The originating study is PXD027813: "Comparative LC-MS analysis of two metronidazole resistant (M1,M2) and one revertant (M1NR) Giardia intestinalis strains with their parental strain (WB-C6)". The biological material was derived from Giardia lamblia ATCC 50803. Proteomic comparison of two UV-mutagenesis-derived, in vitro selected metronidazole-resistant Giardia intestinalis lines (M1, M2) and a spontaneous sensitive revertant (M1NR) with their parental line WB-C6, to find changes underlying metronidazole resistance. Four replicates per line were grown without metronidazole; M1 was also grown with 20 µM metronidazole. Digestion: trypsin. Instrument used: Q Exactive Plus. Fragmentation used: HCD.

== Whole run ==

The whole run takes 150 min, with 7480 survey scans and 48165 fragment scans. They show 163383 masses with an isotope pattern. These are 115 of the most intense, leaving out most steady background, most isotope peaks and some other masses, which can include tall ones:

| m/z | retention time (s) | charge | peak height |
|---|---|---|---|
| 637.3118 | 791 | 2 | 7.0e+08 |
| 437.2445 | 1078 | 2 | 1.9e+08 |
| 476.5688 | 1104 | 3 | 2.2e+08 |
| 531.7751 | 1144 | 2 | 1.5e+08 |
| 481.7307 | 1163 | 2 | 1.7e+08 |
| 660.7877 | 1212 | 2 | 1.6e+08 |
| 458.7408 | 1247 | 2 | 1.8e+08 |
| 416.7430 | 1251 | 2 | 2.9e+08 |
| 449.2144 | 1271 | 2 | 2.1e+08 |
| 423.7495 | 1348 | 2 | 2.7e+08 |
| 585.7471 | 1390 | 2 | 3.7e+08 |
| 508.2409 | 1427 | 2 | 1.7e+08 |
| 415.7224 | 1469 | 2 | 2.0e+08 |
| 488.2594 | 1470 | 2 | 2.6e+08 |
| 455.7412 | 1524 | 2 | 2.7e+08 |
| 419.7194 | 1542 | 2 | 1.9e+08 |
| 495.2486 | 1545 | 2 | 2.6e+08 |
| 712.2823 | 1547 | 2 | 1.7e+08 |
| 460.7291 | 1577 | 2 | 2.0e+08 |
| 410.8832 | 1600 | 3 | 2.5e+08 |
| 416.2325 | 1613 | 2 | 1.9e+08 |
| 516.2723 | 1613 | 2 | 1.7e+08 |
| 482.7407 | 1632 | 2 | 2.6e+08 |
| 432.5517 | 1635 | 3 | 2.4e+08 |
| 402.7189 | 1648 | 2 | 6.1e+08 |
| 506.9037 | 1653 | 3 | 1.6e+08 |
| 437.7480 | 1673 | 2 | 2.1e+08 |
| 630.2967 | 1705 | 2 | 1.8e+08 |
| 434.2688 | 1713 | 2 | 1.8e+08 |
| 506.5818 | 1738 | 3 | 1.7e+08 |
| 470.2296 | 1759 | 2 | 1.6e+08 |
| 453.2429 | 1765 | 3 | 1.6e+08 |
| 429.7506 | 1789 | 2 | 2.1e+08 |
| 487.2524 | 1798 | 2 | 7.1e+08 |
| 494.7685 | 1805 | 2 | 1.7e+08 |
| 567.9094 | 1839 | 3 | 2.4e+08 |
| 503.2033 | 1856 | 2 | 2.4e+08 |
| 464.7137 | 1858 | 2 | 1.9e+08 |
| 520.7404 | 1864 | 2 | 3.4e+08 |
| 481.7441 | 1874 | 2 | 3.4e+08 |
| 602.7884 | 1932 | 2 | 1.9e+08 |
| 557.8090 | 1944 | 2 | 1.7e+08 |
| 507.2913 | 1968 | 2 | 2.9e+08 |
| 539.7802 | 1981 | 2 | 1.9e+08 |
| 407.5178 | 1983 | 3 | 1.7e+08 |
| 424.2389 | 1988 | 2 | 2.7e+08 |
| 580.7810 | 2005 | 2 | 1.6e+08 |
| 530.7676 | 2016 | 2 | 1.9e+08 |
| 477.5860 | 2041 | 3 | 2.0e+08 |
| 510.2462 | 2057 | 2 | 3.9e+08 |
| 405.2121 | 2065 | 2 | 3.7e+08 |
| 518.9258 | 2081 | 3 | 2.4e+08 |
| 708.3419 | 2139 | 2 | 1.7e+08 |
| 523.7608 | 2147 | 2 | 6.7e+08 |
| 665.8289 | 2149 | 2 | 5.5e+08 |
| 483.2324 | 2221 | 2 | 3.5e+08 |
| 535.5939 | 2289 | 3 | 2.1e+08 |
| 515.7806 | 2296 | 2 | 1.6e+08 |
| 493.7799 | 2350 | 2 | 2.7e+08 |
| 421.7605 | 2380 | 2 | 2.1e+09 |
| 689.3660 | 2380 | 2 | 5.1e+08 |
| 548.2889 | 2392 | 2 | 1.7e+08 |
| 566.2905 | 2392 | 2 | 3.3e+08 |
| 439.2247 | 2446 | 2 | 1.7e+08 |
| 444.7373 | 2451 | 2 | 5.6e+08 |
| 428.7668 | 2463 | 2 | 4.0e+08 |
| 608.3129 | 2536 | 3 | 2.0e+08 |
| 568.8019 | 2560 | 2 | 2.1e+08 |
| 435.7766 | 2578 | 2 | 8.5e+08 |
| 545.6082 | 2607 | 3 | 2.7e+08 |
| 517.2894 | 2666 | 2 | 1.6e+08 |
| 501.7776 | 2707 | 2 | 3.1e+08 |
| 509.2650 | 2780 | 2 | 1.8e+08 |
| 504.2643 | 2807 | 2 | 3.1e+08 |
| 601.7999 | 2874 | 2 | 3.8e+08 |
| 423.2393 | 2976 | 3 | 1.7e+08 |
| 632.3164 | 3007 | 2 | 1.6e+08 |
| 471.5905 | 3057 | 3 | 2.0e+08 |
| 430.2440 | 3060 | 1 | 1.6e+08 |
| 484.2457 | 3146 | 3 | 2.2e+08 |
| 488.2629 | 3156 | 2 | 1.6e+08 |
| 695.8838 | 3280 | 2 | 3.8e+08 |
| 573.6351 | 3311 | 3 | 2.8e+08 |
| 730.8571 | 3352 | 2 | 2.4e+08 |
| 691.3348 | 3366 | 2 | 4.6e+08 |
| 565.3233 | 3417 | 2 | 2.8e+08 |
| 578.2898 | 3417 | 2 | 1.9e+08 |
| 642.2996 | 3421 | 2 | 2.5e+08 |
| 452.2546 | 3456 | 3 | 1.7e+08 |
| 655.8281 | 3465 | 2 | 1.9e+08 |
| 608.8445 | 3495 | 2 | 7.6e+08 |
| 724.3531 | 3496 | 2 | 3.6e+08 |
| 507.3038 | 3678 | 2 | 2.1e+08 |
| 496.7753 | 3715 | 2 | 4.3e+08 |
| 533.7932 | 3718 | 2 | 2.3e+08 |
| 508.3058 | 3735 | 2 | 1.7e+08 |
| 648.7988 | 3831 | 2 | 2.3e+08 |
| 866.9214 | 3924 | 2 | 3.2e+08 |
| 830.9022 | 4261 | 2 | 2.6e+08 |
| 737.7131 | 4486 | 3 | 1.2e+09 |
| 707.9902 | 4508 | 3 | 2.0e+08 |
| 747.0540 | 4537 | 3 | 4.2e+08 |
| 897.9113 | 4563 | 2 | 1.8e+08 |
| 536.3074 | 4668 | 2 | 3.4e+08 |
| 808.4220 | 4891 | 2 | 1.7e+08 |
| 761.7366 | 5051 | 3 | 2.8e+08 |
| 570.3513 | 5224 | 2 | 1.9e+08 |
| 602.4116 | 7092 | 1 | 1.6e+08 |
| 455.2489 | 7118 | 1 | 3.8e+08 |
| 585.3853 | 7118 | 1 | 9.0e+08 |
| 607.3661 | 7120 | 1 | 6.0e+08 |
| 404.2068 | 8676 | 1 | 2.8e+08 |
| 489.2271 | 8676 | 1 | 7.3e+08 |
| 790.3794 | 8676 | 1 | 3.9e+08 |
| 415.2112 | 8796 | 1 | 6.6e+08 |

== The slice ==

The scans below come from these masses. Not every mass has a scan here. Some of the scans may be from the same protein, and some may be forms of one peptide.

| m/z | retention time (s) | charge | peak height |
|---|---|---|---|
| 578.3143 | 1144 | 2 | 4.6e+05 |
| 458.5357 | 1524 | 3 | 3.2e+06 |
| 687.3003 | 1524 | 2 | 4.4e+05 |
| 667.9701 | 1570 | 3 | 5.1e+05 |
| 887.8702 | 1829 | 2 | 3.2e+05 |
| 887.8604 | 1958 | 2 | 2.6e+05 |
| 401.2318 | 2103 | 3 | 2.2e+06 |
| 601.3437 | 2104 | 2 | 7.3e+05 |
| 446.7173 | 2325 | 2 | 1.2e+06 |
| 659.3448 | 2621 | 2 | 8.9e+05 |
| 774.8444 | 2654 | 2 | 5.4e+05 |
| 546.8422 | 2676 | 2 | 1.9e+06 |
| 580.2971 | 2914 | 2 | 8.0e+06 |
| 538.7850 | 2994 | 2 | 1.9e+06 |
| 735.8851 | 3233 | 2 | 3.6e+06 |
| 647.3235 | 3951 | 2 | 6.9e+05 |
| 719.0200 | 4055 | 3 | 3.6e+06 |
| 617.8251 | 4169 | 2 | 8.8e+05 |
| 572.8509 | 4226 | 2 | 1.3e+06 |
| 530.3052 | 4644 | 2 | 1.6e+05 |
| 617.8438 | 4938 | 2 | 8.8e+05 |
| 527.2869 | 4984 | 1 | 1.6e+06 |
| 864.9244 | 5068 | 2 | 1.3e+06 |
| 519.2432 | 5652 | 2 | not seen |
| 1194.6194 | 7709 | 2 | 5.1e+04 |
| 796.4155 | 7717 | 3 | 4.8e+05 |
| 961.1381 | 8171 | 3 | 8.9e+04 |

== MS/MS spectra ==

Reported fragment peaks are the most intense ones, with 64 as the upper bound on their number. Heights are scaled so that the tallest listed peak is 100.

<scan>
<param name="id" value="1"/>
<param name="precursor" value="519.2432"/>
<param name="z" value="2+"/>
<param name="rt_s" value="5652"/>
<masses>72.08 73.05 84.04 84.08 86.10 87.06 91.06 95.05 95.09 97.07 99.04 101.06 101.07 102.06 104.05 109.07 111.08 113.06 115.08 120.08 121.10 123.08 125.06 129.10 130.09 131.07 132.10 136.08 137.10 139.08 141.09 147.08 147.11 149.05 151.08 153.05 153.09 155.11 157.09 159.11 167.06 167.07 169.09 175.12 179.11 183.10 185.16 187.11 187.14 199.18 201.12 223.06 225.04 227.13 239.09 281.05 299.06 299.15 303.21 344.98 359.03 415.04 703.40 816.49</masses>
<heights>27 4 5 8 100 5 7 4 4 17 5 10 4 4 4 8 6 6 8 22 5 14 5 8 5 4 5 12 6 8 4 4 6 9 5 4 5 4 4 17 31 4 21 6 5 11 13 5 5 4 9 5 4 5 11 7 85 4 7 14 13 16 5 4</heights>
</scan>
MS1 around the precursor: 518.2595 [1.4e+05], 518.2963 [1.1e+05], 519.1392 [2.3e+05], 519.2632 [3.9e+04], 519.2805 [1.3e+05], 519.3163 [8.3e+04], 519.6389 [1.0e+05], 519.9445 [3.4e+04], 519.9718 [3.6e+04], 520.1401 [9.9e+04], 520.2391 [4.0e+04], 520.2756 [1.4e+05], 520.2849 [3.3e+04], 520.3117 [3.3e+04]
Top candidate: unidentified

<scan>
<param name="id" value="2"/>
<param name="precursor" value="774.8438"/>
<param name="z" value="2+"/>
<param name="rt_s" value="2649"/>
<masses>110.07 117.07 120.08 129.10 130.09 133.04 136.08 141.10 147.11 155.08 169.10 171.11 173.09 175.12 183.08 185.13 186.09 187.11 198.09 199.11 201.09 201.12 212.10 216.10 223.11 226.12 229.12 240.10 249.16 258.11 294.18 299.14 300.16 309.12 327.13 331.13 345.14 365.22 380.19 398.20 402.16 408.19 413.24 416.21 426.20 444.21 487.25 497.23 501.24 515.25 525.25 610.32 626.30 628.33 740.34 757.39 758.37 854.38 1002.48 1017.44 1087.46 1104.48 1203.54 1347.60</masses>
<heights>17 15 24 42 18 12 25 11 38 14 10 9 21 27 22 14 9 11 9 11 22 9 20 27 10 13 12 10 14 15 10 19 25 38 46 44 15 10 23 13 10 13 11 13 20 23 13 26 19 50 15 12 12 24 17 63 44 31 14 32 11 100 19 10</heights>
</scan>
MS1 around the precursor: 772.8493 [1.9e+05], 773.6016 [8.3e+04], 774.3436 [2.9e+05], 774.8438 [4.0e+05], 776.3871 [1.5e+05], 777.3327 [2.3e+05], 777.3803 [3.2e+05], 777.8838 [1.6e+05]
Top candidate: EAGSVSYNNTC[Carbamidomethyl]AFK isolated at M+1, probability 99%
Source protein: Kinase, NEK (GL50803_0087677, A8B6P4)
Annotation: 147.11 y_1; 294.18 y_2; 365.22 y_3; 525.25 y_4; 626.30 y_5; 740.34 y_6; 854.38 y_7; 1017.44 y_8; 1104.48 y_9; 1203.54 y_10; 1347.60 y_12; 201.09 b_2; 258.11 b_3; 345.14 b_4; 444.21 b_5; 129.10 y_1-H2O; 130.09 y_1-NH3; 1087.46 y_9-NH3; 183.08 b_2-H2O; 240.10 b_3-H2O; 327.13 b_4-H2O; 426.20 b_5-H2O; 173.09 a_2; 416.21 a_5; 169.10 internal-SV-H2O; 187.11 internal-SV; 198.09 internal-NT-H2O; 216.10 internal-NT; 120.08 imm. F; 133.04 imm. C(cam); 136.08 imm. Y

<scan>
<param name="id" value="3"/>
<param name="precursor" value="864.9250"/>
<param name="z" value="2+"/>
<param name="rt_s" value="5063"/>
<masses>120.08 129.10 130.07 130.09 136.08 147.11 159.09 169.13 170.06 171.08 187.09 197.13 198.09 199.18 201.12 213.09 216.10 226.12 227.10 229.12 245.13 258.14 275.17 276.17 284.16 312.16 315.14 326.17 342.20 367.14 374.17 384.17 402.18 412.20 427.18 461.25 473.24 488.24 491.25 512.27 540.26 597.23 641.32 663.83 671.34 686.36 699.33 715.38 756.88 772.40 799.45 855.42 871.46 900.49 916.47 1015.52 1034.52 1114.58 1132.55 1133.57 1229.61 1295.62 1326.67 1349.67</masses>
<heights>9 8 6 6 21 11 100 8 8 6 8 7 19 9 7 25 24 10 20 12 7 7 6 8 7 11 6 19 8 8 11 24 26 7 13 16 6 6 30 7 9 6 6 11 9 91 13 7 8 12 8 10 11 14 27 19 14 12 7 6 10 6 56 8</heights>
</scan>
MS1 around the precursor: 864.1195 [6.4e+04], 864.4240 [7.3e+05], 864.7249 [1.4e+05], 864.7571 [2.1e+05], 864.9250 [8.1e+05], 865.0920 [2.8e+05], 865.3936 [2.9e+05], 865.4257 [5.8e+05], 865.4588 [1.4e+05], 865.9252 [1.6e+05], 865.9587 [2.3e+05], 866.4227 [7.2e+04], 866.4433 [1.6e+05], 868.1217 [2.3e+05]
Top candidate: QSWPDVDTLPQWQK isolated at M+1, probability 99%
Source protein: cyclin-dependent kinase (GL50803_0016802, A8B2A9)
Annotation: 147.11 y_1; 275.17 y_2; 461.25 y_3; 686.36 y_5; 799.45 y_6; 900.49 y_7; 1015.52 y_8; 1114.58 y_9; 1229.61 y_10; 1326.67 y_11; 663.83 y_11^2+; 756.88 y_12^2+; 216.10 b_2; 402.18 b_3; 129.10 y_1-H2O; 130.09 y_1-NH3; 258.14 y_2-NH3; 198.09 b_2-H2O; 384.17 b_3-H2O; 597.23 b_5-NH3; 855.42 precursor-H2O^2+; 213.09 internal-PD; 226.12 internal-PQ; 312.16 internal-PDV; 315.14 internal-QW; 412.20 internal-PQW; 427.18 internal-PDVD; 540.26 internal-PQWQ; 641.32 internal-PDVDTL; 159.09 imm. W

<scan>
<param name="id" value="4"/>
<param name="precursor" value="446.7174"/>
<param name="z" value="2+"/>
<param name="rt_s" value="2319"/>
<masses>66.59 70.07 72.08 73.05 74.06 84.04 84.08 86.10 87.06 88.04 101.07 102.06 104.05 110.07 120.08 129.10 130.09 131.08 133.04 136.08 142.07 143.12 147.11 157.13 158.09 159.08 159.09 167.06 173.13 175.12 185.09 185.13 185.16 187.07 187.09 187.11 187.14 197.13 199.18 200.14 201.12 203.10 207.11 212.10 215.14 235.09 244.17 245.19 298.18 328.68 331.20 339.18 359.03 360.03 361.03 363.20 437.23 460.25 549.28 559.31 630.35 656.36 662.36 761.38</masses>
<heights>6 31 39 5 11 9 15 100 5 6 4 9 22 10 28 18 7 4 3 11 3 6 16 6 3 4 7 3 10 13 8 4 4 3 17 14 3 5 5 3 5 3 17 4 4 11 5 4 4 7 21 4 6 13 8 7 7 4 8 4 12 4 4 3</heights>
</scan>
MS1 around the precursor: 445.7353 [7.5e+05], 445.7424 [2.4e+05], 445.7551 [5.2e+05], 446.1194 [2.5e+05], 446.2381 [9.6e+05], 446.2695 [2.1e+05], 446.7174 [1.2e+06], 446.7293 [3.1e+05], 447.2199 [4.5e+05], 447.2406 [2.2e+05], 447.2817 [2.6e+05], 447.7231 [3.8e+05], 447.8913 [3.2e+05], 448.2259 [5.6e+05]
Top candidate: MMALDPSK, probability 99%
Source protein: cyclin-dependent kinase (GL50803_0016802, A8B2A9)
Annotation: 147.11 y_1; 331.20 y_3; 559.31 y_5; 630.35 y_6; 761.38 y_7; 129.10 y_1-H2O; 130.09 y_1-NH3; 235.09 a_2; 70.07 imm. P; 84.08 imm. K-NH3; 86.10 imm. L/I; 88.04 imm. D; 104.05 imm. M

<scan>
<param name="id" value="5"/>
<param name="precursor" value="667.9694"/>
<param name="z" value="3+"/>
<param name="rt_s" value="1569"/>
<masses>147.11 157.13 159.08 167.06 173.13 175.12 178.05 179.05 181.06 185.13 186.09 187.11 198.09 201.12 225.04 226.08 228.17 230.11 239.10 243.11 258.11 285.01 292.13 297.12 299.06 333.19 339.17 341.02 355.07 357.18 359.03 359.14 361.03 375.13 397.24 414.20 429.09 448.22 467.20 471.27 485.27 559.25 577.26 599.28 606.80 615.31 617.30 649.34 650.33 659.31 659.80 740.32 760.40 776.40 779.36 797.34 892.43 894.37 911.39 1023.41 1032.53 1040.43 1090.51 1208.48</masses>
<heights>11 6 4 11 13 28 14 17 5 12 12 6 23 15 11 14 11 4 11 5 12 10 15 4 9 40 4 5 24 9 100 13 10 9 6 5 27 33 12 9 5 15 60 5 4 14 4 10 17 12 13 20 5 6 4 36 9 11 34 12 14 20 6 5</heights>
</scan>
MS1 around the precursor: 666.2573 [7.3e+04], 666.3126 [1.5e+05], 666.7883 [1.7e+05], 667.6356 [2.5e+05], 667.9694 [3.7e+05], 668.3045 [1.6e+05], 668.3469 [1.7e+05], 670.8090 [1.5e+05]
Top candidate: VKQEYQGQENGYEDGTR isolated at M+1, probability 99%
Source protein: RNA helicase (GL50803_0034684, A0A644F7Y6)
Annotation: 175.12 y_1; 333.19 y_3; 448.22 y_4; 577.26 y_5; 740.32 y_6; 797.34 y_7; 911.39 y_8; 1040.43 y_9; 228.17 b_2; 485.27 b_4; 776.40 b_6; 1090.51 b_9; 559.25 y_5-H2O; 894.37 y_8-NH3; 1023.41 y_9-NH3; 1208.48 y_11-NH3

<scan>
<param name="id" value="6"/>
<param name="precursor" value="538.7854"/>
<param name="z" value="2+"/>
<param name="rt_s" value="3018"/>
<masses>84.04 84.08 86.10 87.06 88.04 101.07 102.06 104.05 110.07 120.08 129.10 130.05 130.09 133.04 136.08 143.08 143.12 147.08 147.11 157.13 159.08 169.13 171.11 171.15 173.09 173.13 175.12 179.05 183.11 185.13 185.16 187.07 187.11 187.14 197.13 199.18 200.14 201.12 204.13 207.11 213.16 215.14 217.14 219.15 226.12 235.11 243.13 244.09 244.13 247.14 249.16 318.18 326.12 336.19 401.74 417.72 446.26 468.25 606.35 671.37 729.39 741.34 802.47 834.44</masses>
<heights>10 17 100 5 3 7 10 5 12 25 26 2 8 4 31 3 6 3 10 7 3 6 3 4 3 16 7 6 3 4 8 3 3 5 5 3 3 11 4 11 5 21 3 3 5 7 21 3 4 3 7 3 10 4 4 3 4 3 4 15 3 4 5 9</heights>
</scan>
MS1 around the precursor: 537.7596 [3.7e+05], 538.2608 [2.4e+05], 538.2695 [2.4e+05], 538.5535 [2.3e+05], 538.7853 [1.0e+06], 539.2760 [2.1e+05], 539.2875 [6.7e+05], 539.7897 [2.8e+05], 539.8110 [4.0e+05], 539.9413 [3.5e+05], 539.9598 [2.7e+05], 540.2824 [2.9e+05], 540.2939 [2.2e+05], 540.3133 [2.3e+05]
Top candidate: IEYPQLEGK, probability 99%
Source protein: RNA helicase (GL50803_0034684, A0A644F7Y6)
Annotation: 147.11 y_1; 204.13 y_2; 446.26 y_4; 671.37 y_6; 336.19 y_6^2+; 834.44 y_7; 417.72 y_7^2+; 243.13 b_2; 129.10 y_1-H2O; 130.09 y_1-NH3; 187.11 y_2-NH3; 215.14 a_2; 159.08 internal-EG-CO; 187.07 internal-EG; 226.12 internal-PQ; 468.25 internal-PQLE; 84.04 imm. E-H2O; 84.08 imm. K-NH3; 86.10 imm. L/I; 101.07 imm. Q; 102.06 imm. E; 136.08 imm. Y

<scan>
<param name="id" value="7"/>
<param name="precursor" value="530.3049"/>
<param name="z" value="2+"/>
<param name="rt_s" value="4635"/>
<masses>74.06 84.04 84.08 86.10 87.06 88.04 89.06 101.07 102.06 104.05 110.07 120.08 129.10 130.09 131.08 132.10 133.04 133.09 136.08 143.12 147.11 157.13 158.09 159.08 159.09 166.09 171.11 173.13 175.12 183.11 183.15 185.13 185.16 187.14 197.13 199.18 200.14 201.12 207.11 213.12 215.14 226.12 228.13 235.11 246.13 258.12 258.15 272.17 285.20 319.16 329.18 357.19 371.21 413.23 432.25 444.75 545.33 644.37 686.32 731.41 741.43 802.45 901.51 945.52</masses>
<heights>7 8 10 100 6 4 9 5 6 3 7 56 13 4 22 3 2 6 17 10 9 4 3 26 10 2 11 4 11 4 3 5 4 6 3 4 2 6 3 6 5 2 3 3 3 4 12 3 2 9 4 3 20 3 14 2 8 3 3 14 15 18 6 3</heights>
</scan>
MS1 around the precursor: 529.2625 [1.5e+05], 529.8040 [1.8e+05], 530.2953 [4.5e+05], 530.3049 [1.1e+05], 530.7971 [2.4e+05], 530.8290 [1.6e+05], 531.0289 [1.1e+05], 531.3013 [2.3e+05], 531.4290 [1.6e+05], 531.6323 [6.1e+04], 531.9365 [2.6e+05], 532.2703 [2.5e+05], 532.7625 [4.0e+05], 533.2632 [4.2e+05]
Top candidate: LGFPQDLIR isolated at M+1, probability 70%; alternatively other, probability 30%
Source protein: RNA helicase (GL50803_0034684, A0A644F7Y6), if the peptide is right
Annotation: 175.12 y_1; 644.37 y_5; 741.43 y_6; 371.21 y_6^2+; 444.75 y_7^2+; 945.52 y_8; 171.11 b_2; 158.09 y_1-NH3; 143.12 a_2; 226.12 internal-PQ; 84.04 imm. Q-NH3; 86.10 imm. L/I; 88.04 imm. D; 101.07 imm. Q; 120.08 imm. F

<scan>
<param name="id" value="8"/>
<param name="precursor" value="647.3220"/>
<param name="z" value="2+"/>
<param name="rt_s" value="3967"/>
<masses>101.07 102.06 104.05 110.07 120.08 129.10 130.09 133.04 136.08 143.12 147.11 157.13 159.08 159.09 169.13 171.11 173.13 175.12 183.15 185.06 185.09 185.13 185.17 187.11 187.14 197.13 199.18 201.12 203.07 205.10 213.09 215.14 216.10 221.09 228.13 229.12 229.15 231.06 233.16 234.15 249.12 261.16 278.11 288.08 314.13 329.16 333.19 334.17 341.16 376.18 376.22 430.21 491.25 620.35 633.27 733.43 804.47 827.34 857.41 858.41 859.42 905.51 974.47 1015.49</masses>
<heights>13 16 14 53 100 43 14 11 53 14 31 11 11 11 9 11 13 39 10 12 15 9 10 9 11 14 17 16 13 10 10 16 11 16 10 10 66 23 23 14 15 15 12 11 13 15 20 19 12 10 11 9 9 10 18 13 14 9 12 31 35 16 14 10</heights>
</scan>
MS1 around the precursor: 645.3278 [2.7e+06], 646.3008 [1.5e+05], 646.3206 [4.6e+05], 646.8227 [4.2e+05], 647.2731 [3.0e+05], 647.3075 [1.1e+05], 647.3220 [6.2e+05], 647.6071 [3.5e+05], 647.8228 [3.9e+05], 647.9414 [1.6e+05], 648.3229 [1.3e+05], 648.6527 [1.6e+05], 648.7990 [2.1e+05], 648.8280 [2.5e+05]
Top candidate: DDGTTALMIAASK, probability 99%
Source protein: Kinase, NEK (GL50803_0087677, A8B6P4)
Annotation: 147.11 y_1; 234.15 y_2; 376.22 y_4; 620.35 y_6; 733.43 y_7; 804.47 y_8; 905.51 y_9; 231.06 b_2; 288.08 b_3; 129.10 y_1-H2O; 130.09 y_1-NH3; 203.07 a_2; 104.05 imm. M

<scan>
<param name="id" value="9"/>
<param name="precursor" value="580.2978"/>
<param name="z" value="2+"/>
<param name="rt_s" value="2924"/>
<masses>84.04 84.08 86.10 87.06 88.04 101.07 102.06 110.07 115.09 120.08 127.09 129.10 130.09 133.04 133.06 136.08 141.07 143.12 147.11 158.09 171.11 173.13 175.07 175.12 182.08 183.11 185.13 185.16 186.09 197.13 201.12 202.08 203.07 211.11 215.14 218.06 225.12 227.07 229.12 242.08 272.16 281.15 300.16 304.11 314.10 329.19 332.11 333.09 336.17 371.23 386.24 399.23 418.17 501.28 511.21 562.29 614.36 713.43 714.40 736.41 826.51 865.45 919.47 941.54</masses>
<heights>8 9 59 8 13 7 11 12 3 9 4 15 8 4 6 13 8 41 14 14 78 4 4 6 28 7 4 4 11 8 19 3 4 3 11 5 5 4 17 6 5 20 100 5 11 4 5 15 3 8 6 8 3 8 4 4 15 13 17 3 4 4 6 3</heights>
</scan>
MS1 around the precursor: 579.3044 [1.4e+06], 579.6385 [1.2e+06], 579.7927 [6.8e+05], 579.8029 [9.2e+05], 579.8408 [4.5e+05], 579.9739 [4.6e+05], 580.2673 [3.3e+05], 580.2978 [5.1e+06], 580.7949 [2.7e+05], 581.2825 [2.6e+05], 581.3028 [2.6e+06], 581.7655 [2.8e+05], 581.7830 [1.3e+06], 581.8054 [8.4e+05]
Top candidate: GC[Carbamidomethyl]DIVIATPGR isolated at M+1, probability 75%; alternatively other, probability 25%
Source protein: RNA helicase (GL50803_0034684, A0A644F7Y6), if the peptide is right
Annotation: 175.12 y_1; 329.19 y_3; 501.28 y_5; 614.36 y_6; 713.43 y_7; 826.51 y_8; 941.54 y_9; 218.06 b_2; 333.09 b_3; 158.09 y_1-NH3; 86.10 imm. L/I; 88.04 imm. D; 133.04 imm. C(cam)

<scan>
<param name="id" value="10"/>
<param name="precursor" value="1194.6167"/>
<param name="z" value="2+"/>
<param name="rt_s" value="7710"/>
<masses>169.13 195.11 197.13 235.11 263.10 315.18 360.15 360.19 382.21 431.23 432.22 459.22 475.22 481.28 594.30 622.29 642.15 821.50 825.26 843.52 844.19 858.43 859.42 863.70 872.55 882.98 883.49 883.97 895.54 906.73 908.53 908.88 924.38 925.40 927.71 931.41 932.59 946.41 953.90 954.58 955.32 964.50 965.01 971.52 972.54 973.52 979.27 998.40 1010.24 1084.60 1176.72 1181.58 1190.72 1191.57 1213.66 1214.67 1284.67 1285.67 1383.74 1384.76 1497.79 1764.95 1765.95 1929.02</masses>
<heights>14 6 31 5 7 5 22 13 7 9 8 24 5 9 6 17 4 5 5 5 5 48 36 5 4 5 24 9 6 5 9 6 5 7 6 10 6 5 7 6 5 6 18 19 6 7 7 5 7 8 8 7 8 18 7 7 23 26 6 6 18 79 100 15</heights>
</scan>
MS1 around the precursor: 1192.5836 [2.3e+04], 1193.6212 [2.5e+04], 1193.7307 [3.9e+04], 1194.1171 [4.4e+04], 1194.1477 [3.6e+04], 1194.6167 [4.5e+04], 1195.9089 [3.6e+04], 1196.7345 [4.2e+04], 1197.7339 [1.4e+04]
Top candidate: DFPVYPGINVAELLPTLDEAGR isolated at M+2, probability 99%
Source protein: cyclin-dependent kinase (GL50803_0016802, A8B2A9)
Annotation: 432.22 y_4; 858.43 y_8; 971.52 y_9; 1084.60 y_10; 1213.66 y_11; 1284.67 y_12; 1383.74 y_13; 1497.79 y_14; 1764.95 y_17; 882.98 y_17^2+; 964.50 y_18^2+; 263.10 b_2; 360.15 b_3; 459.22 b_4; 622.29 b_5; 235.11 a_2; 431.23 a_4; 594.30 a_5; 360.19 internal-PVY; 382.21 internal-PGIN; 481.28 internal-PGINV; 883.49 y_17^2+ iso1; 1214.67 y_11 iso1; 1285.67 y_12 iso1; 1765.95 y_17 iso1

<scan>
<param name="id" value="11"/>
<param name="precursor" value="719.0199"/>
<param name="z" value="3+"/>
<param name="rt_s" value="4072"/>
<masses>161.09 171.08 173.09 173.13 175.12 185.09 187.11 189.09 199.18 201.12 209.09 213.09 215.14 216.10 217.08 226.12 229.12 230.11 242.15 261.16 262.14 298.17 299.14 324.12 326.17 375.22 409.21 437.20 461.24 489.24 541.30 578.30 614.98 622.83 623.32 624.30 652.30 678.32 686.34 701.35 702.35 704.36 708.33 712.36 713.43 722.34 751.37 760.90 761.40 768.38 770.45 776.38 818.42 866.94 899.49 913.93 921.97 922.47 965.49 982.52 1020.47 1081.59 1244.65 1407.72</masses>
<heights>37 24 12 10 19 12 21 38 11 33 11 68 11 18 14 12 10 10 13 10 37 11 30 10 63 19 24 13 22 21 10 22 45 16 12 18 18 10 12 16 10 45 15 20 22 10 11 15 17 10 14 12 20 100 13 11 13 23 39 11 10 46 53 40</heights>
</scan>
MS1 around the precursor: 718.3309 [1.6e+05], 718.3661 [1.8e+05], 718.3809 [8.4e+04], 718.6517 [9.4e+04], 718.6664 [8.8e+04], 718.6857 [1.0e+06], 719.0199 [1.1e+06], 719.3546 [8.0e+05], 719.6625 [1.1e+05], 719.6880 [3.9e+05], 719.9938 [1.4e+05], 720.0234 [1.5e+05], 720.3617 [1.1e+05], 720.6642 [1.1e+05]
Top candidate: unknown

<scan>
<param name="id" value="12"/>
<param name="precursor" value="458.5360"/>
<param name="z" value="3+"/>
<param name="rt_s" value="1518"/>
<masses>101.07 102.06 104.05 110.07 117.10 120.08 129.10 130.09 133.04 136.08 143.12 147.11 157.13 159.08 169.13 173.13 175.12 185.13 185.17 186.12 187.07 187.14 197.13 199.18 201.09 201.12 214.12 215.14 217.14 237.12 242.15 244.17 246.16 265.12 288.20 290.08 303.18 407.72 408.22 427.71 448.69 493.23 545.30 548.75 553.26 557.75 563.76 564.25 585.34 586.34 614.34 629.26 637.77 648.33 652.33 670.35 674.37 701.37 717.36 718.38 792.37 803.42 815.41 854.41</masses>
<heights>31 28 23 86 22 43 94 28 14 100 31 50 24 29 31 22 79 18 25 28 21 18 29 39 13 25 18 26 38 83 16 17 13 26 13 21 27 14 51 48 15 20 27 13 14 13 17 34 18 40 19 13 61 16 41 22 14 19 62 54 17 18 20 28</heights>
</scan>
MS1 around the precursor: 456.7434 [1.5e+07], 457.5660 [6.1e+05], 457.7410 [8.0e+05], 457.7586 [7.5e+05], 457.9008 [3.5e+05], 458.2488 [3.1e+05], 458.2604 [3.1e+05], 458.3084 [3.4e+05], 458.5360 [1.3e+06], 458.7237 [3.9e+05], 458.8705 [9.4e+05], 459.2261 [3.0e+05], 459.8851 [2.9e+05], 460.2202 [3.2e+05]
Top candidate: VC[Carbamidomethyl]EMHGDLEQR, probability 99%
Source protein: RNA helicase (GL50803_0034684, A0A644F7Y6)
Annotation: 175.12 y_1; 303.18 y_2; 545.30 y_4; 717.36 y_6; 854.41 y_7; 427.71 y_7^2+; 493.23 y_8^2+; 557.75 y_9^2+; 637.77 y_10^2+; 548.75 y_9-H2O^2+; 629.26 y_10-NH3^2+; 101.07 imm. Q; 102.06 imm. E; 104.05 imm. M; 110.07 imm. H; 133.04 imm. C(cam)

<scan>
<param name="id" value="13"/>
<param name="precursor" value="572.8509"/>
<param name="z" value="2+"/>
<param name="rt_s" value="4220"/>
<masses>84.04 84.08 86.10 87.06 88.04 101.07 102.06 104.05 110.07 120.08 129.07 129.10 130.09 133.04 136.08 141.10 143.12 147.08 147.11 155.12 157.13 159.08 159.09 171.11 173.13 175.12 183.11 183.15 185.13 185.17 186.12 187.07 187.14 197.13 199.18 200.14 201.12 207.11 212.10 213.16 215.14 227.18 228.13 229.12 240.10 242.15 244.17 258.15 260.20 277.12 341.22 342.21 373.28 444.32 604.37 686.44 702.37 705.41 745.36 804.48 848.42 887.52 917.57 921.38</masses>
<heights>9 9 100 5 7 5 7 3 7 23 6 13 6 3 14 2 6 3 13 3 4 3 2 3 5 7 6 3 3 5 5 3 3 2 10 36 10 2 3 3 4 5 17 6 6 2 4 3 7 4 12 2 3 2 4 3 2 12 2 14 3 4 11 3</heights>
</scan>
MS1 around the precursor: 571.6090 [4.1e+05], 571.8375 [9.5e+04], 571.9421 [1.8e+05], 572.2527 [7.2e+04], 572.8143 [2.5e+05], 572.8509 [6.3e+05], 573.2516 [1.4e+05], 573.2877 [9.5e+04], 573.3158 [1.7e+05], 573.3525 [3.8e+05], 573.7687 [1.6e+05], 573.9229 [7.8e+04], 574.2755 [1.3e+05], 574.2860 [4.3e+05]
Top candidate: NLLVTSSGLLK, probability 99%
Source protein: cyclin-dependent kinase (GL50803_0016802, A8B2A9)
Annotation: 147.11 y_1; 260.20 y_2; 373.28 y_3; 604.37 y_6; 705.41 y_7; 804.48 y_8; 917.57 y_9; 228.13 b_2; 341.22 b_3; 129.10 y_1-H2O; 130.09 y_1-NH3; 87.06 a_1; 200.14 a_2; 143.12 internal-GL-CO; 171.11 internal-GL; 173.13 internal-VT-CO; 183.11 internal-VT-H2O; 185.17 internal-LV-CO; 199.18 internal-LL-CO; 201.12 internal-VT; 213.16 internal-LV; 227.18 internal-LL; 258.15 internal-SGL; 84.08 imm. K-NH3; 86.10 imm. L/I

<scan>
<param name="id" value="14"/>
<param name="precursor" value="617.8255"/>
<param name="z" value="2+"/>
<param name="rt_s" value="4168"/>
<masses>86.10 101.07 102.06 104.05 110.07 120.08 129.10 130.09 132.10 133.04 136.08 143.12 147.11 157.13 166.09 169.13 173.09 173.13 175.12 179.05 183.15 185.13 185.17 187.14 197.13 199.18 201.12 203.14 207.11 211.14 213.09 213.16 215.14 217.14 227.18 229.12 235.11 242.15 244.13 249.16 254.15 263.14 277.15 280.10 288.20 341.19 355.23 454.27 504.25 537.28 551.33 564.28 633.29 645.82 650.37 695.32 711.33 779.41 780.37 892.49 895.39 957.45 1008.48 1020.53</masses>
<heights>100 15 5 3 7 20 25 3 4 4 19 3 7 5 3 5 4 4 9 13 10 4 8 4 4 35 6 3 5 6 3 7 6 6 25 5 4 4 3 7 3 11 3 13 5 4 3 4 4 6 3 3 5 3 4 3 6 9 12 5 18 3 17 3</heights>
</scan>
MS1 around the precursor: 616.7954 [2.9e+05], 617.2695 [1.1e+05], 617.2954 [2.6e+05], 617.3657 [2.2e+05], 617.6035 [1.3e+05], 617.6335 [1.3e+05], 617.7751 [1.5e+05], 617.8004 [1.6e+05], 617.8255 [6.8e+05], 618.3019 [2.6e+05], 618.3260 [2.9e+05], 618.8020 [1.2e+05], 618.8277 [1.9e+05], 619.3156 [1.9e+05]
Top candidate: LLIDFEQNSR, probability 99%
Source protein: Kinase, NEK (GL50803_0087677, A8B6P4)
Annotation: 175.12 y_1; 504.25 y_4; 633.29 y_5; 780.37 y_6; 895.39 y_7; 1008.48 y_8; 227.18 b_2; 199.18 a_2; 201.12 internal-ID-CO; 229.12 internal-ID; 86.10 imm. L/I; 101.07 imm. Q; 102.06 imm. E; 120.08 imm. F

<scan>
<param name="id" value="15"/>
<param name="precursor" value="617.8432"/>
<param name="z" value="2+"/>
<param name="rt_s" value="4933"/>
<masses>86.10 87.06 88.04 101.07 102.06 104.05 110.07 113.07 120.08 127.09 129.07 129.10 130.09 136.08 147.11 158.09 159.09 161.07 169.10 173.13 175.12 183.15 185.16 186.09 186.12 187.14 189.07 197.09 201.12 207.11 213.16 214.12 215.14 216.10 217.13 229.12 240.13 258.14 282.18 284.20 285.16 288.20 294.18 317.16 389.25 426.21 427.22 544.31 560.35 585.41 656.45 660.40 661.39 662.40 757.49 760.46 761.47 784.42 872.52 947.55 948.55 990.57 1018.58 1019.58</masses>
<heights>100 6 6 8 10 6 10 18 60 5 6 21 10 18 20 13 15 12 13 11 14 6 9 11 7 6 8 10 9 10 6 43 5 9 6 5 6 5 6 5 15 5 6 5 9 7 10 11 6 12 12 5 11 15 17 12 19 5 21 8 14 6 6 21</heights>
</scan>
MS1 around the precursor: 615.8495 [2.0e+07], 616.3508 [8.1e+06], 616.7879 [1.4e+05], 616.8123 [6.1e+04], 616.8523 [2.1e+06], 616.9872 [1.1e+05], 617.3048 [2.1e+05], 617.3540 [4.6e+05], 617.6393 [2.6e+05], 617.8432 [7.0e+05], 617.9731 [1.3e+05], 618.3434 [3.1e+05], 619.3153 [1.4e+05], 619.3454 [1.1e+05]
Top candidate: AGSFDTAALLLR, probability 99%
Source protein: Kinase, NEK (GL50803_0087677, A8B6P4)
Annotation: 175.12 y_1; 288.20 y_2; 585.41 y_5; 656.45 y_6; 757.49 y_7; 872.52 y_8; 1019.58 y_9; 129.07 b_2; 216.10 b_3; 158.09 y_1-NH3; 101.07 a_2; 86.10 imm. L/I; 88.04 imm. D; 120.08 imm. F

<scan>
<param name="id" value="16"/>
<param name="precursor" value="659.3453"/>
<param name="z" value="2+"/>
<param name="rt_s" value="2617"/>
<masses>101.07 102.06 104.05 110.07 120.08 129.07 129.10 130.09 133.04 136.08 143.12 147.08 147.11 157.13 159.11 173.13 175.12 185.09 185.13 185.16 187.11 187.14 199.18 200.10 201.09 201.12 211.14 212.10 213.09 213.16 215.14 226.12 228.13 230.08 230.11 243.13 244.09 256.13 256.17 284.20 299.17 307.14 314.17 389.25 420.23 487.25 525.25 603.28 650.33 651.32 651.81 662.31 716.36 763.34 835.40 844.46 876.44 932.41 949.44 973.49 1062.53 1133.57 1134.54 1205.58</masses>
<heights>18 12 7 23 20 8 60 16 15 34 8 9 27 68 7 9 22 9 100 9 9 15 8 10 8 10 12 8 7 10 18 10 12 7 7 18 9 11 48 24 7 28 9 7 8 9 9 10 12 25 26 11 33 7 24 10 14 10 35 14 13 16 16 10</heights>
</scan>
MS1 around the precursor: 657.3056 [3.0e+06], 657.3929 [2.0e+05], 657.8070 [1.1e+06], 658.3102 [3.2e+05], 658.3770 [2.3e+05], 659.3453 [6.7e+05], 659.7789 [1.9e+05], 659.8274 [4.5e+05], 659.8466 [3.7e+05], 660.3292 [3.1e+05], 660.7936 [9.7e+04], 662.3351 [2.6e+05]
Top candidate: IAALNGQTEIC[Carbamidomethyl]K, probability 99%
Source protein: Kinase, NEK (GL50803_0087677, A8B6P4)
Annotation: 147.11 y_1; 307.14 y_2; 420.23 y_3; 835.40 y_7; 949.44 y_8; 1062.53 y_9; 1133.57 y_10; 185.13 b_2; 256.17 b_3; 129.10 y_1-H2O; 130.09 y_1-NH3; 932.41 y_8-NH3; 157.13 a_2; 299.17 internal-ALN; 101.07 imm. Q; 102.06 imm. E; 133.04 imm. C(cam)
Likely co-fragmented peptide: IAEETIHFAC[Carbamidomethyl]K, charge 2, m/z 659.83; its peaks: 314.17 b_3; 525.25 y_4; 662.31 y_5; 876.44 y_7

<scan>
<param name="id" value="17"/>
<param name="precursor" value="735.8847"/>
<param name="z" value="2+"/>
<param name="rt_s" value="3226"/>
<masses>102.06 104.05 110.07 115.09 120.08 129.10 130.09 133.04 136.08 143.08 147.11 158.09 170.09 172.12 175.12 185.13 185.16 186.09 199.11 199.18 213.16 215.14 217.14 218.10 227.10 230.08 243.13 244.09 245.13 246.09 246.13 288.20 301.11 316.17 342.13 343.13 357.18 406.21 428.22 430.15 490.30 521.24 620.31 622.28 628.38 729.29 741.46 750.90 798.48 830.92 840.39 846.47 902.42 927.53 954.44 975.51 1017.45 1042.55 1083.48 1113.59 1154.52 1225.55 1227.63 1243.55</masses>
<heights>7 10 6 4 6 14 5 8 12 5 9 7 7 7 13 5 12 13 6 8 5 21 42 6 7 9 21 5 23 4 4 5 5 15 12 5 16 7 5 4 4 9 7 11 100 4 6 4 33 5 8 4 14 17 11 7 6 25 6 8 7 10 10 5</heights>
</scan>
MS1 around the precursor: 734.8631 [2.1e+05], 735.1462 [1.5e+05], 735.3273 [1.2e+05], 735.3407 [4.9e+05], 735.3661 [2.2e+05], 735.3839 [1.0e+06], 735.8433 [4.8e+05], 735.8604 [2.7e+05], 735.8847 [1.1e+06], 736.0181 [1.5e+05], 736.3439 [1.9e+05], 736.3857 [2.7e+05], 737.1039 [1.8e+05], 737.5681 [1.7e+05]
Top candidate: LENADEGIPATAIR isolated at M+1, probability 99%
Source protein: cyclin-dependent kinase (GL50803_0016802, A8B2A9)
Annotation: 175.12 y_1; 288.20 y_2; 628.38 y_6; 741.46 y_7; 798.48 y_8; 927.53 y_9; 1042.55 y_10; 1113.59 y_11; 1227.63 y_12; 243.13 b_2; 357.18 b_3; 428.22 b_4; 158.09 y_1-NH3; 215.14 a_2; 185.13 internal-AI; 186.09 internal-NA; 244.09 internal-EN; 301.11 internal-NAD; 430.15 internal-ENAD; 102.06 imm. E

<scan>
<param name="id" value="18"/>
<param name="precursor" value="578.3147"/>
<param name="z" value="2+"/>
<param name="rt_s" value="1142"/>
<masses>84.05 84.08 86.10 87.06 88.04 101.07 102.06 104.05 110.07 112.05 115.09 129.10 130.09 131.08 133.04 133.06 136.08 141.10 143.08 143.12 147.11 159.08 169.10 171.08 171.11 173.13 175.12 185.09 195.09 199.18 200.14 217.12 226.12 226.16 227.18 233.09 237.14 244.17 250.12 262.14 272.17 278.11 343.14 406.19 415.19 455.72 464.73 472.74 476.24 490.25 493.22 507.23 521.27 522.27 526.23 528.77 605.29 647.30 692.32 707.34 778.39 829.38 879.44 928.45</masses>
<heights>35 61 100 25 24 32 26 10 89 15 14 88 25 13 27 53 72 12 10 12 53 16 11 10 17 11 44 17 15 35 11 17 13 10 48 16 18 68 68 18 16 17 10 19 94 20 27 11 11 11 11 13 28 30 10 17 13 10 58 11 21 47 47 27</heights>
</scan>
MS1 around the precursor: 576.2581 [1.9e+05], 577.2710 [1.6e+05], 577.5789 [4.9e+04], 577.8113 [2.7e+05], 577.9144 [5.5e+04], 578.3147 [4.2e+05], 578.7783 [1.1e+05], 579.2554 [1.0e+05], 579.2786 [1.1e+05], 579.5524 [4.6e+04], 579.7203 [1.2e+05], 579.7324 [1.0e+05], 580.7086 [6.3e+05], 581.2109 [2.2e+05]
Top candidate: ILVHSEATER isolated at M+1, probability 99%
Source protein: Kinase, NEK (GL50803_0087677, A8B6P4)
Annotation: 175.12 y_1; 476.24 y_4; 605.29 y_5; 692.32 y_6; 829.38 y_7; 415.19 y_7^2+; 928.45 y_8; 464.73 y_8^2+; 521.27 y_9^2+; 227.18 b_2; 406.19 y_7-H2O^2+; 455.72 y_8-H2O^2+; 199.18 a_2; 84.05 imm. E-H2O; 86.10 imm. L/I; 102.06 imm. E; 110.07 imm. H

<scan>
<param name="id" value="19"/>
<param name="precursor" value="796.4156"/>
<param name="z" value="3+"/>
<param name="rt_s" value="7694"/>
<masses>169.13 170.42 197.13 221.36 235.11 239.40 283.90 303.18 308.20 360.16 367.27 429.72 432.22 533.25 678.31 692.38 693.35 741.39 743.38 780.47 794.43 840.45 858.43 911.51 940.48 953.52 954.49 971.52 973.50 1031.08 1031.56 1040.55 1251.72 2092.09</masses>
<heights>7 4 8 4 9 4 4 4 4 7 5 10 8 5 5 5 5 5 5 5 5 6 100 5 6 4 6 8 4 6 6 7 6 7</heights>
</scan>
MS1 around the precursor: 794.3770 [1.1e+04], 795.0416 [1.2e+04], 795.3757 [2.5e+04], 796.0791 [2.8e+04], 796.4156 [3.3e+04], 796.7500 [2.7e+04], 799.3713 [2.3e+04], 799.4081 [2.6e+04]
Top candidate: DFPVYPGINVAELLPTLDEAGR isolated at M+1, probability 90%
Source protein: cyclin-dependent kinase (GL50803_0016802, A8B2A9)
Annotation: 303.18 y_3; 432.22 y_4; 858.43 y_8; 429.72 y_8^2+; 971.52 y_9; 692.38 y_13^2+; 360.16 b_3; 743.38 y_7-H2O; 953.52 y_9-H2O; 954.49 y_9-NH3; 235.11 a_2; 169.13 internal-PV-CO; 197.13 internal-PV

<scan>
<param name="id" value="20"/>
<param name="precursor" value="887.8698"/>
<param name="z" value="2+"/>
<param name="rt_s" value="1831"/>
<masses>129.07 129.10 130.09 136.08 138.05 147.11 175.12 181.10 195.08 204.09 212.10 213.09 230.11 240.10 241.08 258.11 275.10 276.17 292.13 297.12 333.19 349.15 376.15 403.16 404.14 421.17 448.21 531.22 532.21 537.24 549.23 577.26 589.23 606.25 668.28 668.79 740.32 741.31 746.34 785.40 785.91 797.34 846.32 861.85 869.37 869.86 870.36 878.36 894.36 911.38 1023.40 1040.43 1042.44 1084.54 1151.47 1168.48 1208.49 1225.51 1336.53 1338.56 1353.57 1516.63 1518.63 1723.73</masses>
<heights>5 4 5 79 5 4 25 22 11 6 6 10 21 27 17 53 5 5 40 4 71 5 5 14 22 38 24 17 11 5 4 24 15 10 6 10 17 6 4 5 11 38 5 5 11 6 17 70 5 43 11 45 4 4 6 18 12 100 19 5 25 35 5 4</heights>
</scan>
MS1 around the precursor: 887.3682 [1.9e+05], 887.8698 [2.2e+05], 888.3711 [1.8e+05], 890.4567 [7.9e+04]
Top candidate: QEYQGQENGYEDGTR isolated at M+1, probability 99%
Source protein: RNA helicase (GL50803_0034684, A0A644F7Y6)
Annotation: 175.12 y_1; 276.17 y_2; 333.19 y_3; 448.21 y_4; 577.26 y_5; 740.32 y_6; 797.34 y_7; 911.38 y_8; 1040.43 y_9; 1168.48 y_10; 1225.51 y_11; 1353.57 y_12; 1516.63 y_13; 258.11 b_2; 421.17 b_3; 549.23 b_4; 606.25 b_5; 894.36 y_8-NH3; 1023.40 y_9-NH3; 1151.47 y_10-NH3; 1208.49 y_11-NH3; 1336.53 y_12-NH3; 668.28 y_12-H2O^2+; 240.10 b_2-H2O; 241.08 b_2-NH3; 403.16 b_3-H2O; 404.14 b_3-NH3; 531.22 b_4-H2O; 532.21 b_4-NH3; 589.23 b_5-NH3; 846.32 b_7-NH3; 230.11 a_2; 878.36 precursor-H2O^2+; 292.13 internal-YQ; 349.15 internal-YQG; 136.08 imm. Y; 668.79 y_12-H2O^2+ iso1

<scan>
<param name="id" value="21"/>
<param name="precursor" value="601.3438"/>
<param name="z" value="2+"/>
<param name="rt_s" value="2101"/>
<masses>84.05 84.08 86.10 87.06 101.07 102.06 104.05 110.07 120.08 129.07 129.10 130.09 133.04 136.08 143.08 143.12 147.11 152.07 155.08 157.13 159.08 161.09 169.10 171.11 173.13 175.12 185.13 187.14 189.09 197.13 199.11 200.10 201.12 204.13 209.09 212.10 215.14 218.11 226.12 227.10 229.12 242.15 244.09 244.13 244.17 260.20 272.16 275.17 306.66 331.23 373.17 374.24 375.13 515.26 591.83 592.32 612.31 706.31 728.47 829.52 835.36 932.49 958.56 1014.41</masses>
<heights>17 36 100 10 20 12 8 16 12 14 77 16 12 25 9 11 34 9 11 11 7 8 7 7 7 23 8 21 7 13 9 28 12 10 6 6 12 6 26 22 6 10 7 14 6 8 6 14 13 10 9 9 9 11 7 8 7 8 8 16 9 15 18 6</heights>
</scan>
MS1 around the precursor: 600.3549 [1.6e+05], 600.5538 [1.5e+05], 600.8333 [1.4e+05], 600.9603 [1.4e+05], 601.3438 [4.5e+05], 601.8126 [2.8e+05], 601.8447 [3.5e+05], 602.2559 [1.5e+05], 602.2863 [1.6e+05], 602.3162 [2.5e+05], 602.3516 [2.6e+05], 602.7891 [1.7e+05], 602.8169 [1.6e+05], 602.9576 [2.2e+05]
Top candidate: DKETGQIVALK, probability 99%
Source protein: cyclin-dependent kinase (GL50803_0016802, A8B2A9)
Annotation: 147.11 y_1; 260.20 y_2; 331.23 y_3; 728.47 y_7; 829.52 y_8; 958.56 y_9; 244.13 b_2; 373.17 b_3; 129.10 y_1-H2O; 130.09 y_1-NH3; 226.12 b_2-H2O; 227.10 b_2-NH3; 84.05 imm. E-H2O; 84.08 imm. K-NH3; 86.10 imm. L/I; 101.07 imm. Q; 102.06 imm. E

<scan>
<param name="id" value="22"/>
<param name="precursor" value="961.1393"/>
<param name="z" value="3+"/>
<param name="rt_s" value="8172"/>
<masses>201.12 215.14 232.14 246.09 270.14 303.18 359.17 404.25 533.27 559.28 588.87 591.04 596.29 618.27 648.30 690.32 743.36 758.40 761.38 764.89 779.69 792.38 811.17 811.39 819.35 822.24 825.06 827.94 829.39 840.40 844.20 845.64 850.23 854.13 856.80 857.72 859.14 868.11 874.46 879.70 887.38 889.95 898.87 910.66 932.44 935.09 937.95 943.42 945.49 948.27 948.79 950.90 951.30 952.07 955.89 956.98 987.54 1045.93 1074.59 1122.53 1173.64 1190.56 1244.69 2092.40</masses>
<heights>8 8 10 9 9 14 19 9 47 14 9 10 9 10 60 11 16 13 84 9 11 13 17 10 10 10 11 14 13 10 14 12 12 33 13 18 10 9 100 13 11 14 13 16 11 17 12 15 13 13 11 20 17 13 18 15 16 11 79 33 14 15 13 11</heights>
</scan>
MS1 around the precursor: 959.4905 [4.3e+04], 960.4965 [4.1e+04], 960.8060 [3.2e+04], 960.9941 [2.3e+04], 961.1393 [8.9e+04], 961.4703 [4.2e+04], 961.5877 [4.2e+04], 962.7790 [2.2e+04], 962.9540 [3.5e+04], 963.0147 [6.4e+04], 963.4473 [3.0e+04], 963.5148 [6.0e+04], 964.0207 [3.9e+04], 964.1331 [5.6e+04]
Top candidate: DGTTALMLASEVGC[Carbamidomethyl]TEAVSLLLDTEAGR isolated at M+1, probability 90%
Source protein: Kinase, NEK (GL50803_0087677, A8B6P4)
Annotation: 232.14 y_2; 303.18 y_3; 533.27 y_5; 648.30 y_6; 761.38 y_7; 874.46 y_8; 987.54 y_9; 1074.59 y_10; 1173.64 y_11; 1244.69 y_12; 559.28 b_6; 690.32 b_7; 743.36 y_7-H2O; 201.12 internal-SL

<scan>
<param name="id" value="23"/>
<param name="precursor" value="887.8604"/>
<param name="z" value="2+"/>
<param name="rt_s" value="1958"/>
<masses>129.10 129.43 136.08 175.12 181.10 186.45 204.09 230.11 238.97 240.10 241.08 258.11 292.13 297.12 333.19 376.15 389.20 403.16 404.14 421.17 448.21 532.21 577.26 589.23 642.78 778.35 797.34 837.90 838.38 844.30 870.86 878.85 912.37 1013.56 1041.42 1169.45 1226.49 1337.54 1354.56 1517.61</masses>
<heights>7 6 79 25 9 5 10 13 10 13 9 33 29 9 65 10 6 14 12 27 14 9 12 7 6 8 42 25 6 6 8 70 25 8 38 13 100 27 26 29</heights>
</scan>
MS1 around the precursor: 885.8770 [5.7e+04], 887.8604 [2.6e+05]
Top candidate: QEYQGQEN[Deamidated]GYEDGTR, probability 99%
Source protein: RNA helicase (GL50803_0034684, A0A644F7Y6)
Annotation: 175.12 y_1; 333.19 y_3; 448.21 y_4; 577.26 y_5; 797.34 y_7; 912.37 y_8; 1041.42 y_9; 1169.45 y_10; 1226.49 y_11; 1354.56 y_12; 1517.61 y_13; 258.11 b_2; 421.17 b_3; 240.10 b_2-H2O; 241.08 b_2-NH3; 403.16 b_3-H2O; 404.14 b_3-NH3; 589.23 b_5-NH3; 230.11 a_2; 878.85 precursor-H2O^2+; 292.13 internal-YQ; 136.08 imm. Y

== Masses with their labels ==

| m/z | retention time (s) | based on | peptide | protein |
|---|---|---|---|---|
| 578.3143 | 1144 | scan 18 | ILVHSEATER isolated at M+1 | Kinase, NEK (A8B6P4) |
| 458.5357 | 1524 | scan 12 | VC[Carbamidomethyl]EMHGDLEQR | RNA helicase (A0A644F7Y6) |
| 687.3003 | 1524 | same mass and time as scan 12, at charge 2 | VC[Carbamidomethyl]EMHGDLEQR | RNA helicase (A0A644F7Y6) |
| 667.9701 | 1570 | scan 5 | VKQEYQGQENGYEDGTR isolated at M+1 | RNA helicase (A0A644F7Y6) |
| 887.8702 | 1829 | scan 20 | QEYQGQENGYEDGTR isolated at M+1 | RNA helicase (A0A644F7Y6) |
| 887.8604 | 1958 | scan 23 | QEYQGQEN[Deamidated]GYEDGTR | RNA helicase (A0A644F7Y6) |
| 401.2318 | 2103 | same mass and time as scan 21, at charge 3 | DKETGQIVALK | cyclin-dependent kinase (A8B2A9) |
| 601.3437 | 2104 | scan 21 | DKETGQIVALK | cyclin-dependent kinase (A8B2A9) |
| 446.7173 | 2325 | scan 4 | MMALDPSK | cyclin-dependent kinase (A8B2A9) |
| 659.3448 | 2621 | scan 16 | IAALNGQTEIC[Carbamidomethyl]K | Kinase, NEK (A8B6P4) |
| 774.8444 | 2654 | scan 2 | EAGSVSYNNTC[Carbamidomethyl]AFK isolated at M+1 | Kinase, NEK (A8B6P4) |
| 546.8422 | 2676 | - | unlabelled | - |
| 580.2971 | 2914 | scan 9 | GC[Carbamidomethyl]DIVIATPGR isolated at M+1 (uncertain) | RNA helicase (A0A644F7Y6), if the peptide is right |
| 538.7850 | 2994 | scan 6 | IEYPQLEGK | RNA helicase (A0A644F7Y6) |
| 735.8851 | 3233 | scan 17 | LENADEGIPATAIR isolated at M+1 | cyclin-dependent kinase (A8B2A9) |
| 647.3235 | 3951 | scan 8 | DDGTTALMIAASK | Kinase, NEK (A8B6P4) |
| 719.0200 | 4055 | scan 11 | unlabelled | - |
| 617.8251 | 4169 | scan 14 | LLIDFEQNSR | Kinase, NEK (A8B6P4) |
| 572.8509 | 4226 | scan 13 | NLLVTSSGLLK | cyclin-dependent kinase (A8B2A9) |
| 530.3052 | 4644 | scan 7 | LGFPQDLIR isolated at M+1 (uncertain) | RNA helicase (A0A644F7Y6), if the peptide is right |
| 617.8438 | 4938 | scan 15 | AGSFDTAALLLR | Kinase, NEK (A8B6P4) |
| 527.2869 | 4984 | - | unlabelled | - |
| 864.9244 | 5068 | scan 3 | QSWPDVDTLPQWQK isolated at M+1 | cyclin-dependent kinase (A8B2A9) |
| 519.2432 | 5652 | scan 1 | unlabelled | - |
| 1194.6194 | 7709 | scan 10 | DFPVYPGINVAELLPTLDEAGR isolated at M+2 | cyclin-dependent kinase (A8B2A9) |
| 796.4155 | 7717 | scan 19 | DFPVYPGINVAELLPTLDEAGR isolated at M+1 | cyclin-dependent kinase (A8B2A9) |
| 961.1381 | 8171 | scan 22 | DGTTALMLASEVGC[Carbamidomethyl]TEAVSLLLDTEAGR isolated at M+1 | Kinase, NEK (A8B6P4) |

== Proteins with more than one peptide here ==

- Scans 2, 8, 14, 15, 16, 18 and 22: 7 peptides of Kinase, NEK (GL50803_0087677, A8B6P4). These scans cover residues 598-623, 710-721, 883-892, 925-937, 957-984 and 1131-1140 of its 1208 residues.
- Scans 3, 4, 10, 13, 17, 19 and 21: 6 peptides of cyclin-dependent kinase (GL50803_0016802, A8B2A9). These scans cover residues 27-37, 41-54, 135-145, 228-263 and 269-276 of its 291 residues.
- Scans 5, 6, 12, 20 and 23: 4 peptides of RNA helicase (GL50803_0034684, A0A644F7Y6). These scans cover residues 66-82, 153-161 and 480-490 of its 667 residues. Scans 7 and 9 may belong here too.